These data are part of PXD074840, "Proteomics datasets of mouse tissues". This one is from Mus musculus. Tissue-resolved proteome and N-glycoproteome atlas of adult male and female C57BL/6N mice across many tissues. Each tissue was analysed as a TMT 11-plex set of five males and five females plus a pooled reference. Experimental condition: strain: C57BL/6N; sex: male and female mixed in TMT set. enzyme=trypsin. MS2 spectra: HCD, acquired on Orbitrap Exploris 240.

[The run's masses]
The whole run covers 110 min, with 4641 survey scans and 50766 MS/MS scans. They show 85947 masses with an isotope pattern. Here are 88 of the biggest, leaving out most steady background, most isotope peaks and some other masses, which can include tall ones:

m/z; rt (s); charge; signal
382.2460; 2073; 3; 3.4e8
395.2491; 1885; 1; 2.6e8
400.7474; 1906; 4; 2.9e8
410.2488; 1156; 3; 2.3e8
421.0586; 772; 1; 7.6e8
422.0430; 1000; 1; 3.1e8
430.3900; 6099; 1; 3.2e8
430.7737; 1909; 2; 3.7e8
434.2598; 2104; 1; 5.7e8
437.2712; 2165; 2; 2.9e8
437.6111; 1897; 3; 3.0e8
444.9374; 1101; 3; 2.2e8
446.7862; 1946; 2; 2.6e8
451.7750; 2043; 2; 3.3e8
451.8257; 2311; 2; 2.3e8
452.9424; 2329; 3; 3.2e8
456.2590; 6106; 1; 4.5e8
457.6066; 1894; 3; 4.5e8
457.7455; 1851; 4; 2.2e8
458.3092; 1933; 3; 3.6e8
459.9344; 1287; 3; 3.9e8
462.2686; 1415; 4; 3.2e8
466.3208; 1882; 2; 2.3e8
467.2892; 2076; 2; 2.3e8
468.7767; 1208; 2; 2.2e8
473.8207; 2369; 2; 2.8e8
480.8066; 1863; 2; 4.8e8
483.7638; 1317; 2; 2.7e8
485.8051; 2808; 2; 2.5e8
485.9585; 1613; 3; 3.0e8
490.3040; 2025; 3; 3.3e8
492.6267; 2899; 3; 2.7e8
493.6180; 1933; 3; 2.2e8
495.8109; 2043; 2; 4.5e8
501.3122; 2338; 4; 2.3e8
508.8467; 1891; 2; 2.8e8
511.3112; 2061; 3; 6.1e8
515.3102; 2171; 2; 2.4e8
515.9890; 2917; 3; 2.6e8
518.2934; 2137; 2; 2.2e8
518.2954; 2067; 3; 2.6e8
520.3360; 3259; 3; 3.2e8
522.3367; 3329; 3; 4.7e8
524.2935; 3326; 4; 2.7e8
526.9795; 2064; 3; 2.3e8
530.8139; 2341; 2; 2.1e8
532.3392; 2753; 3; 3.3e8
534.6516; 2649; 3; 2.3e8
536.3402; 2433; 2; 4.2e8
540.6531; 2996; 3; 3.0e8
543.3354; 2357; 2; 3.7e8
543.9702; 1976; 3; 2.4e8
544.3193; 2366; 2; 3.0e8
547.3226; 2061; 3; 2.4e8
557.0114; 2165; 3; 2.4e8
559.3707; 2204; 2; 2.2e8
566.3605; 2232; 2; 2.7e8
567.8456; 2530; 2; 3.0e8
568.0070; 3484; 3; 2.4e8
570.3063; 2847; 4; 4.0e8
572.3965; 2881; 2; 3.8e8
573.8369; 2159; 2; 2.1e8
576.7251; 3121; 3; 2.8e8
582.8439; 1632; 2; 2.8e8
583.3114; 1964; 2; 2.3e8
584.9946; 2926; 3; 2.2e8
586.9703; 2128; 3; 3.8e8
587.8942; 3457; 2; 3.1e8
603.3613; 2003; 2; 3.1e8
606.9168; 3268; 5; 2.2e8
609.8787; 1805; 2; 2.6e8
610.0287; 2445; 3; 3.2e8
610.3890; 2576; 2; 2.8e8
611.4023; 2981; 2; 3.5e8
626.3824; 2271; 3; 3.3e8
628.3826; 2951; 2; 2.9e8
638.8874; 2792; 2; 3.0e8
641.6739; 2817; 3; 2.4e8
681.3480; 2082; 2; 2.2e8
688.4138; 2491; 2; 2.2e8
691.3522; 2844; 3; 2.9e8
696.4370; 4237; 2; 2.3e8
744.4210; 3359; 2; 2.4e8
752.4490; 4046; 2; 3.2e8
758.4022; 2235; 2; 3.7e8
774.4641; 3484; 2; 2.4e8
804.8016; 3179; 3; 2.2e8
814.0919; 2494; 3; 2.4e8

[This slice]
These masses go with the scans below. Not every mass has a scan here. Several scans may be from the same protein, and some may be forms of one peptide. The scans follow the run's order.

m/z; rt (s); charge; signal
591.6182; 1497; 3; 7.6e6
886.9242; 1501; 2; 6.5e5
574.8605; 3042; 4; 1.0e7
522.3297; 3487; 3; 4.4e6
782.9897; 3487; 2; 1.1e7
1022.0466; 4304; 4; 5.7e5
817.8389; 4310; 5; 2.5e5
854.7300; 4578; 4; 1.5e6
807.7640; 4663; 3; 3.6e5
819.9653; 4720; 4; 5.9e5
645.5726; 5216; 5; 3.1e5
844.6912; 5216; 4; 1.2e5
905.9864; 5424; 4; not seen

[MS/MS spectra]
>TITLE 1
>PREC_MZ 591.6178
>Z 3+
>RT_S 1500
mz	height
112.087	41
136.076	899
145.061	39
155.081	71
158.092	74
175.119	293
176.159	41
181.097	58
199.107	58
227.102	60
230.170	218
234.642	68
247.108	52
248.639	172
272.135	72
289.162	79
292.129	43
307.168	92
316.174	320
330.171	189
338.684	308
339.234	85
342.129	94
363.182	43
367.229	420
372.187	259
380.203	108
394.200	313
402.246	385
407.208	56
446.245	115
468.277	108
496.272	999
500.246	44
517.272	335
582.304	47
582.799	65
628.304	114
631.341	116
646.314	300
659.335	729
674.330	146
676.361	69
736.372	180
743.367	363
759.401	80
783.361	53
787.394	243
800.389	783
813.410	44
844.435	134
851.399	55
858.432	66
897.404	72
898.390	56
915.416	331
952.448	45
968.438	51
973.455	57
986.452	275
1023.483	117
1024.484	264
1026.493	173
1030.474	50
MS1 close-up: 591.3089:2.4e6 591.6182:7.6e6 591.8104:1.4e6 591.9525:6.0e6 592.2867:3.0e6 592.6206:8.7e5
Fragment assignments:
b2: 496.272
Imm-Y: 136.076
y7: 800.389
b3: 659.335
b1: 367.229
y3: 402.246
y6: 743.367
y4: 517.272
y8: 915.416
b4++: 394.200
y5: 646.314
y1: 175.119
y9: 986.452
y6++: 372.187
b4: 787.394
tag ion: 230.170
b3++: 330.171
b2++: 248.639
a3: 631.341
y5-H2O: 628.304
a2: 468.277
int. PED: 342.129
a1: 339.234
a4: 759.401
y2: 289.162
y1-NH3: 158.092
y2-NH3: 272.135
y8-H2O: 897.404
int. GP: 155.081
b5: 858.432
int. PE: 227.102
int. PE-CO: 199.107
b6: 973.455
y8-NH3: 898.390
y7-NH3: 783.361
y9-H2O: 968.438
b7: 1030.474
y4-NH3: 500.246
int. YQ: 292.129
y6-H2O++: 363.182
Imm-R-NH3: 112.087
Putative peptide: [TMT6plex]-HEYQAN[Deamidated]GPEDLNR
Probability: 0.99

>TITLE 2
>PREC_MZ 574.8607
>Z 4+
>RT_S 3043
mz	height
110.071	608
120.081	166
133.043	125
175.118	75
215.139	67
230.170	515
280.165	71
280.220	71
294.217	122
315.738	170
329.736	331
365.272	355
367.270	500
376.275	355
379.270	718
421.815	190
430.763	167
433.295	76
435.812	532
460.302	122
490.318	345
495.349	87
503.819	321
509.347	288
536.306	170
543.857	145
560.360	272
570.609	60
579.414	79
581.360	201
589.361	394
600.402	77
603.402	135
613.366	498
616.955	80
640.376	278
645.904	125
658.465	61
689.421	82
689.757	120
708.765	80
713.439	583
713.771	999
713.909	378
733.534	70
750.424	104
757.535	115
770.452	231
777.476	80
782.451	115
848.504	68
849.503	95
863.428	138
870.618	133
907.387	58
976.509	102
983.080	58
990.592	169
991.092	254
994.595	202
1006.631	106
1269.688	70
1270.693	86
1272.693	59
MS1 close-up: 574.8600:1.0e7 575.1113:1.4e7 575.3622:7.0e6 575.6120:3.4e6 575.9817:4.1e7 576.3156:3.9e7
Fragment assignments:
b3++: 379.270
b4++: 435.812
tag ion: 230.170
y2++: 367.270
b6++: 589.361
y8++: 713.909
y1: 376.275
b2++: 329.736
y5++: 503.819
b5++: 509.347
y7++: 640.376
y6++: 560.360
y9++: 770.452
Imm-F: 120.081
b4: 870.618
Imm-C(cam): 133.043
b7++: 645.904
y4++: 460.302
b1++: 294.217
b10++: 782.451
b3: 757.535
y5: 1006.631
b8++: 689.421
y2: 733.534
b2: 658.465
precursor-NH3++++: 570.609
Putative peptide: [TMT6plex]-K[TMT6plex]AVIFC[Carbamidomethyl]LSADK[TMT6plex]K[TMT6plex]
Probability: 0.99

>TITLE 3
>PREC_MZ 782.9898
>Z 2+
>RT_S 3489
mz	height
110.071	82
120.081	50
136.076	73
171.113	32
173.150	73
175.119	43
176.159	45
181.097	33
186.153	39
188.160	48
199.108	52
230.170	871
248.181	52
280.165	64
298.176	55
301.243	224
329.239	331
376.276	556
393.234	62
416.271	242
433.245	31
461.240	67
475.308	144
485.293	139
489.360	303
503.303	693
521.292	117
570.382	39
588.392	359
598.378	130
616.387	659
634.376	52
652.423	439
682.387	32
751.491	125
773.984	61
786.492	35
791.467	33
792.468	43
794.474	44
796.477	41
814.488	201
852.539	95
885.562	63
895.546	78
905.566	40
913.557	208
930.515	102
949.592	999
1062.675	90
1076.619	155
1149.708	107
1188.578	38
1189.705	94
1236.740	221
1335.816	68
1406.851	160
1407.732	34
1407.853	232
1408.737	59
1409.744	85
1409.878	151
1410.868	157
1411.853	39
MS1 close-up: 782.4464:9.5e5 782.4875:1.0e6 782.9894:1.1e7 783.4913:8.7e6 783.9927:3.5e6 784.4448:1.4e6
Fragment assignments:
y6: 949.592
tag ion: 230.170
b3: 503.303
b4: 616.387
y1: 376.276
y3: 652.423
a4: 588.392
b1: 329.239
y2: 489.360
b2: 416.271
a1: 301.243
y9: 1236.740
b7: 913.557
b6: 814.488
b8: 1076.619
b3-H2O: 485.293
b4-H2O: 598.378
y4: 751.491
y8: 1149.708
y5: 852.539
b9: 1189.705
y7: 1062.675
b7-H2O: 895.546
Imm-Y: 136.076
int. PTVY: 461.240
int. SLP-H2O: 280.165
a7: 885.562
precursor-H2O++: 773.984
int. SLP: 298.176
int. PT: 199.108
b6-H2O: 796.477
a6: 786.492
int. PT-H2O: 181.097
int. PT-CO: 171.113
Putative peptide: [TMT6plex]-VSSLPTVYLK[TMT6plex]
Probability: 0.99

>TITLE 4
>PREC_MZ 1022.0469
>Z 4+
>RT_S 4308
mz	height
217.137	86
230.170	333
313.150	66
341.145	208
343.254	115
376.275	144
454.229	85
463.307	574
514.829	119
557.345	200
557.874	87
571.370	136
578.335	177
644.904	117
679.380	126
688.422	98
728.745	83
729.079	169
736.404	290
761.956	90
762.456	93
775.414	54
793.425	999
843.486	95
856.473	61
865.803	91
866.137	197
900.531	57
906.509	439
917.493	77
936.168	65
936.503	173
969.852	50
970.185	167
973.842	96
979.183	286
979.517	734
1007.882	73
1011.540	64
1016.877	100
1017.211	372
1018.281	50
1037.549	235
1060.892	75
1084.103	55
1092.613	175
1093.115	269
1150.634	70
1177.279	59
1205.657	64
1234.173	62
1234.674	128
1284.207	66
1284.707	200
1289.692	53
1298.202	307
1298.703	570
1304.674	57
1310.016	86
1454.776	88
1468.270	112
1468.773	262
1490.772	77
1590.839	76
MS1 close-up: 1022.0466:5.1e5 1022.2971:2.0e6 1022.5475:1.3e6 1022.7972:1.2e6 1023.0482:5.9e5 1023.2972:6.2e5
Fragment assignments:
y6: 793.425
b22+++ M+1: 979.517
y2: 463.307
b18++ M+1: 1298.703
y7: 906.509
tag ion: 230.170
b18++: 1298.202
y5: 736.404
b22+++: 979.183
b14++ M+1: 1093.115
b22++ M+1: 1468.773
y8: 1037.549
int. PGGE: 341.145
b3: 557.345
b18+++ M+1: 866.137
y3: 578.335
b14++: 1092.613
b21+++ M+1: 936.503
b14+++ M+1: 729.079
y1: 376.275
b6++: 571.370
b17++ M+1: 1234.674
y4: 679.380
b5++: 514.829
b7++: 644.904
b1: 343.254
b22++: 1468.270
b23+++: 1016.877
b8++: 688.422
b10++: 843.486
b9++ M+1: 762.456
b18+++: 865.803
b9++: 761.956
int. PGGEL: 454.229
b14+++: 728.745
y13: 1490.772
y9: 1150.634
b21+++: 936.168
b16++: 1205.657
b17++: 1234.173
b14-NH3++: 1084.103
y6-H2O: 775.414
b18-NH3++: 1289.692
Putative peptide: [TMT6plex]-LVDK[TMT6plex]NIFSFYLNRDPEGQPGGELMLGGTDSK[TMT6plex]
Probability: 0.99

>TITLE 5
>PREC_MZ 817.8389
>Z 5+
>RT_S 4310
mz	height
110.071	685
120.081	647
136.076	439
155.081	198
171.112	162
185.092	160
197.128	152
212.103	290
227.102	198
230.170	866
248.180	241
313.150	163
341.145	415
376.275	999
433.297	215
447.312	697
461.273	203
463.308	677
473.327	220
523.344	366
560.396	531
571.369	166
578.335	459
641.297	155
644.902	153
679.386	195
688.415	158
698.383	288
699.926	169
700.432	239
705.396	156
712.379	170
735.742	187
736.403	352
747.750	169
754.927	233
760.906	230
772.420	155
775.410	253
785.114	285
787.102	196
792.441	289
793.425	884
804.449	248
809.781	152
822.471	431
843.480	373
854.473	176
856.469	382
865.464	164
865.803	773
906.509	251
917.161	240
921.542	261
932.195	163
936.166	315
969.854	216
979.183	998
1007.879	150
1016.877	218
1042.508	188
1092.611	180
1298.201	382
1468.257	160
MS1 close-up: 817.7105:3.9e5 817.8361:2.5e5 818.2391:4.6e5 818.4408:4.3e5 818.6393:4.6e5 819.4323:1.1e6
Same neutral mass as scan 4, in a different charge state and at about the same time. The peaks in common include scan 4's b23+++, y1, y2, y3, y4, y5, y6 and y7.
Fragment assignments:
y1: 376.275
b22+++: 979.183
y6: 793.425
tag ion: 230.170
b18+++: 865.803
y2: 463.308
Imm-F: 120.081
y3: 578.335
Imm-Y: 136.076
int. PGGE: 341.145
b18++: 1298.201
b10++: 843.480
y5: 736.403
b21+++: 936.166
int. PGG: 212.103
y6-H2O: 775.410
y7: 906.509
b20+++: 917.161
b23+++: 1016.877
int. PE: 227.102
int. PG: 155.081
y4: 679.386
b14++: 1092.611
b6++: 571.369
int. LG: 171.112
b22++: 1468.257
b8++: 688.415
b7++: 644.902
Putative peptide: [TMT6plex]-LVDK[TMT6plex]NIFSFYLNRDPEGQPGGELMLGGTDSK[TMT6plex]
Probability: 0.99

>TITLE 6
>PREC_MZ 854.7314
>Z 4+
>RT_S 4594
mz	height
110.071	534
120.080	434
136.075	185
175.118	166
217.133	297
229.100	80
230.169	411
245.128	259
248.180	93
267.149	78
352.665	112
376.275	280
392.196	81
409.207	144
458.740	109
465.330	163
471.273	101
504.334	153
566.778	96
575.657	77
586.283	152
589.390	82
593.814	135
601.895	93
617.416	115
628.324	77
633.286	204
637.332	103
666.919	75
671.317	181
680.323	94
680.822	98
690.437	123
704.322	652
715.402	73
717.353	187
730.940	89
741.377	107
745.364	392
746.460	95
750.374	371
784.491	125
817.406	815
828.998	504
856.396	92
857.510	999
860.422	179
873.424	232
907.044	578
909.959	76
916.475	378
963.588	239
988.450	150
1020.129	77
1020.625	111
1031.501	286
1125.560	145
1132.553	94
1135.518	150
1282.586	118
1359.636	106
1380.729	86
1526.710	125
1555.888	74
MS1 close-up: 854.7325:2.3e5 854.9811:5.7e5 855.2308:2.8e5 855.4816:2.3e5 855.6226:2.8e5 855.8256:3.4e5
Fragment assignments:
y11++: 857.510
b6: 817.406
b5: 704.322
y12++: 907.044
y10++: 828.998
tag ion: 230.169
b7: 916.475
b8: 1031.501
y1: 376.275
y13++: 963.588
b4: 633.286
y2: 504.334
y3: 617.416
y14++ M+1: 1020.625
b12-H2O: 1359.636
y4: 746.460
b9: 1132.553
y6++: 601.895
y8++: 730.940
y14++: 1020.129
Putative peptide: [TMT6plex]-GGC[Carbamidomethyl]EAIVDTGTSLLVGPVEEVK[TMT6plex]ELQK[TMT6plex]
Probability: 0.99

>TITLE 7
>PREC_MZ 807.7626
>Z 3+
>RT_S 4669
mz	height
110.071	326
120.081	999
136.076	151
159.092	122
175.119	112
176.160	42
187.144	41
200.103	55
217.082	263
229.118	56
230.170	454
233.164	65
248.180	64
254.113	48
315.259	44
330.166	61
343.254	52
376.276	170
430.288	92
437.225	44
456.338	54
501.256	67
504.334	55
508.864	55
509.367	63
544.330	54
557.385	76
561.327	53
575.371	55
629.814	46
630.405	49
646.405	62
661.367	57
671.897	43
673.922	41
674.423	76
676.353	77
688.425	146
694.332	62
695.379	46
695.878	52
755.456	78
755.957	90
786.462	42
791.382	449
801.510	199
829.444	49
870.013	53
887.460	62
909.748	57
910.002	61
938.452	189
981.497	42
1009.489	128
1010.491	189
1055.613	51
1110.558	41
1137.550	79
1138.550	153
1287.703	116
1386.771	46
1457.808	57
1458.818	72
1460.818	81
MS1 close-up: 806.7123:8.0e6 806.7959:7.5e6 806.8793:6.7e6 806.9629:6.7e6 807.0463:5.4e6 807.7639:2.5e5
Fragment assignments:
Imm-F: 120.081
tag ion: 230.170
Imm-H: 110.071
y1: 376.276
Imm-W: 159.092
y2-NH3: 430.288
b6++: 501.256
y5: 646.405
b9++: 694.332
b3: 661.367
y3: 504.334
y4: 575.371
int. AAG: 200.103
b8++: 629.814
b5++: 437.225
Putative peptide: [TMT6plex]-FFHPDQWAELFQAAGAK[TMT6plex]
Probability: 0.99

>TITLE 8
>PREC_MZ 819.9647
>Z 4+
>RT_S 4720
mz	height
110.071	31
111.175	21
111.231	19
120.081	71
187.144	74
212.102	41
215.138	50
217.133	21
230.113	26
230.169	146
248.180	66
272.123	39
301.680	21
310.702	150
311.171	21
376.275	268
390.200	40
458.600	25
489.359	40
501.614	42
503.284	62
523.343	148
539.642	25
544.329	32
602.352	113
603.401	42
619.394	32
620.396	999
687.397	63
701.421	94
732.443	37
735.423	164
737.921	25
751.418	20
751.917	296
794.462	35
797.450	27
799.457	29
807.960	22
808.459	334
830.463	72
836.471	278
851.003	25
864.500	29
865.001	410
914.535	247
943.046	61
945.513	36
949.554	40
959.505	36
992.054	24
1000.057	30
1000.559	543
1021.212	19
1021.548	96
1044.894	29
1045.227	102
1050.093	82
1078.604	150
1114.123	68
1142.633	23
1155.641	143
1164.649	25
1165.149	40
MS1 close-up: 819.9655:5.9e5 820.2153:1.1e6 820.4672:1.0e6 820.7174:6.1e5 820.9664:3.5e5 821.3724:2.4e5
Fragment assignments:
y3: 620.396
b14++: 1000.559
b11++: 865.001
b10++: 808.459
b9++: 751.917
y5: 836.471
y1: 376.275
b12++: 914.535
y4: 735.423
y3++: 310.702
b16++: 1078.604
y2: 523.343
tag ion: 230.169
b18-H2O++: 1155.641
b3: 602.352
b4: 701.421
b15++: 1050.093
int. TI-CO: 187.144
b5: 830.463
Imm-F: 120.081
b17++: 1114.123
b8++: 687.397
b2: 503.284
b13++: 943.046
int. TI: 215.138
int. GAT-H2O: 212.102
b18++ M+1: 1165.149
b1: 390.200
y6: 949.554
int. VGD: 272.123
b6: 959.505
int. EGK[TMT6plex]: 544.329
b10-H2O++: 799.457
int. GAT: 230.113
b18++: 1164.649
b14-NH3++: 992.054
Putative peptide: [TMT6plex]-C[Carbamidomethyl]IVVEEGK[TMT6plex]EILVGDVGATITDPFK[TMT6plex]
Probability: 0.99

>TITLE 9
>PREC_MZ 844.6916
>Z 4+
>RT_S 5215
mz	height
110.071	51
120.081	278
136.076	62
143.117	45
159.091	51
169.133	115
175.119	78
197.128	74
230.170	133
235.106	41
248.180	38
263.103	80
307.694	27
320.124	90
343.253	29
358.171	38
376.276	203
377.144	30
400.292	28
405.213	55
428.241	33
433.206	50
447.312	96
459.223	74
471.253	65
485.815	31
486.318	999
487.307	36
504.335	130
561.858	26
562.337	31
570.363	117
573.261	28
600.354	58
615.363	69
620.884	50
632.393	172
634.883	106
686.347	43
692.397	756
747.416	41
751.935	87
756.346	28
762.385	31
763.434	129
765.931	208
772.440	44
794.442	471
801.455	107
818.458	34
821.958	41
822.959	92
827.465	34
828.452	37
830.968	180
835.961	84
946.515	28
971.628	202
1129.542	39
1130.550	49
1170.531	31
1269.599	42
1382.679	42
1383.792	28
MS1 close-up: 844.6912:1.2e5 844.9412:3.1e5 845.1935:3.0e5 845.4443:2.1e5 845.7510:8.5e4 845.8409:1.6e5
Fragment assignments:
Imm-F: 120.081
y1: 376.276
y12++: 830.968
y3: 632.393
tag ion: 230.170
y2: 504.335
y4: 763.434
b3: 320.124
b2: 263.103
int. PVFD: 459.223
y3-NH3: 615.363
Imm-Y: 136.076
a4: 405.213
Imm-H: 110.071
b4: 433.206
int. PVFDNL: 686.347
a2: 235.106
y12-H2O++: 821.958
y2-NH3: 487.307
b11-H2O: 1170.531
int. FDN: 377.144
Putative peptide: FDGILGMGYPHISVNNVLPVFDNLMQQK[TMT6plex]
Probability: 0.90

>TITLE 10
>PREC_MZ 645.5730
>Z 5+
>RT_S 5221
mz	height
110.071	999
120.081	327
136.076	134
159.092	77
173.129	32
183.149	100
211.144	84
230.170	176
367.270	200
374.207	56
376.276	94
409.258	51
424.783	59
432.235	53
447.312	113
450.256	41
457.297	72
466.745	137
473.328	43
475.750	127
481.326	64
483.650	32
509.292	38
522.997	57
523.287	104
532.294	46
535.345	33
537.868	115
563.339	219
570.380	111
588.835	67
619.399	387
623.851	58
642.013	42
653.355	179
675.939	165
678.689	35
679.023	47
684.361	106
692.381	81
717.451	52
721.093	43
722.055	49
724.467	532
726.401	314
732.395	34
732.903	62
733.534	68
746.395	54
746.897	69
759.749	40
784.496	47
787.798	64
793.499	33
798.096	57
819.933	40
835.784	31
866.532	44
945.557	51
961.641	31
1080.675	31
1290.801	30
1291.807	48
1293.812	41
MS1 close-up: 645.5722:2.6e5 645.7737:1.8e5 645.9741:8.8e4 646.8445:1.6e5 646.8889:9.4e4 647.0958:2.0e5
Fragment assignments:
Imm-H: 110.071
y8++: 724.467
y6++: 619.399
Imm-F: 120.081
b4: 726.401
b3: 563.339
y2++: 367.270
b9++: 653.355
tag ion: 230.170
y7++: 675.939
b6-H2O++: 466.745
Imm-Y: 136.076
b6++: 475.750
y5++: 537.868
b7-H2O++: 523.287
int. PL-CO: 183.149
y1: 376.276
int. PL: 211.144
Imm-W: 159.092
b10++ M+1: 746.897
y2: 733.534
b8++: 588.835
y4++: 481.326
y3++: 424.783
int. PLY: 374.207
b10++: 746.395
b5++: 432.235
b7++: 532.294
y10++: 866.532
b2: 450.256
b11++: 819.933
a3: 535.345
y4: 961.641
Putative peptide: [TMT6plex]-YGLYHSLLEWFHPLYLLDK[TMT6plex]K[TMT6plex] as its M+1 isotope
Probability: 0.99

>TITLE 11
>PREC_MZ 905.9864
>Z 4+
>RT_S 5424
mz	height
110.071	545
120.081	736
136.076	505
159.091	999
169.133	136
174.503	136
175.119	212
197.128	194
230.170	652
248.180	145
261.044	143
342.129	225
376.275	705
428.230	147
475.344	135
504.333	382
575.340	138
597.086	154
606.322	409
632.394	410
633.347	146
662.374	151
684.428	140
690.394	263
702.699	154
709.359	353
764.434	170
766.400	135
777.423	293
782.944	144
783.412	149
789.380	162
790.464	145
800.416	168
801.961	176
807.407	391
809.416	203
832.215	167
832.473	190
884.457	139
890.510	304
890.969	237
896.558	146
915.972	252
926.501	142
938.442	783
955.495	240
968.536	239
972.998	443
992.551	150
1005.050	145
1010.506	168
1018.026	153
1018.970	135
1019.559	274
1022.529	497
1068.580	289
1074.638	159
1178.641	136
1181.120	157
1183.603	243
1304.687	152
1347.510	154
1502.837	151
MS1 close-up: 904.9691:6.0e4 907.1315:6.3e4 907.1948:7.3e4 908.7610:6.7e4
Compared with scan 9, the neutral mass is about 245.18 Da heavier. The peaks in common include scan 9's y1, y2 and y3.
Fragment assignments:
Imm-F: 120.081
y1: 376.275
tag ion: 230.170
Imm-H: 110.071
Imm-Y: 136.076
b17++: 1022.529
b16++: 972.998
y3: 632.394
y2: 504.333
b11++: 709.359
b15++: 915.972
b9: 1183.603
b13++: 809.416
b6: 832.473
b13-H2O++: 800.416
b4: 662.374
Putative peptide: [TMT6plex]-FDGILGMGYPHISVNNVLPVFDNLM[Oxidation]QQK[TMT6plex]
Probability: 0.90

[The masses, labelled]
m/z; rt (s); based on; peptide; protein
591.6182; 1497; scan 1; [TMT6plex]-HEYQAN[Deamidated]GPEDLNR; Dstn
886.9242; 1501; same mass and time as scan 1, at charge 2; [TMT6plex]-HEYQAN[Deamidated]GPEDLNR; Dstn
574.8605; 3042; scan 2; [TMT6plex]-K[TMT6plex]AVIFC[Carbamidomethyl]LSADK[TMT6plex]K[TMT6plex]; Dstn
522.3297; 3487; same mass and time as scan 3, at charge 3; [TMT6plex]-VSSLPTVYLK[TMT6plex]; Ctsd
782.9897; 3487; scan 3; [TMT6plex]-VSSLPTVYLK[TMT6plex]; Ctsd
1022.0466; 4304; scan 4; [TMT6plex]-LVDK[TMT6plex]NIFSFYLNRDPEGQPGGELMLGGTDSK[TMT6plex]; Ctsd
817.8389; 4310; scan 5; [TMT6plex]-LVDK[TMT6plex]NIFSFYLNRDPEGQPGGELMLGGTDSK[TMT6plex]; Ctsd
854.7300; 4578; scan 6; [TMT6plex]-GGC[Carbamidomethyl]EAIVDTGTSLLVGPVEEVK[TMT6plex]ELQK[TMT6plex]; Ctsd
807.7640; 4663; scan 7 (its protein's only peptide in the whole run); [TMT6plex]-FFHPDQWAELFQAAGAK[TMT6plex]; Fuca1 (rests on one peptide)
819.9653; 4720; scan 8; [TMT6plex]-C[Carbamidomethyl]IVVEEGK[TMT6plex]EILVGDVGATITDPFK[TMT6plex]; Dstn
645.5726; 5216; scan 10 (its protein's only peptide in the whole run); [TMT6plex]-YGLYHSLLEWFHPLYLLDK[TMT6plex]K[TMT6plex] as its M+1 isotope; Fuca1 (rests on one peptide)
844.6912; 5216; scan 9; FDGILGMGYPHISVNNVLPVFDNLMQQK[TMT6plex]; Ctsd
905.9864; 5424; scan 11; [TMT6plex]-FDGILGMGYPHISVNNVLPVFDNLM[Oxidation]QQK[TMT6plex]; Ctsd

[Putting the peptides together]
- Scans 1, 2 and 8: 3 peptides of Destrin (Dstn, Q9R0P5). These scans cover residues 34-69 and 133-145 of its 165 residues.
- Scans 3, 4, 5, 6, 9 and 11: 4 peptides of Cathepsin D (Ctsd, P18242). These scans cover residues 193-251, 286-311 and 330-339 of its 410 residues.
- Scans 7 and 10: 2 peptides of Tissue alpha-L-fucosidase (Fuca1, Q99LJ1). These scans cover residues 100-116 and 165-184 of its 452 residues.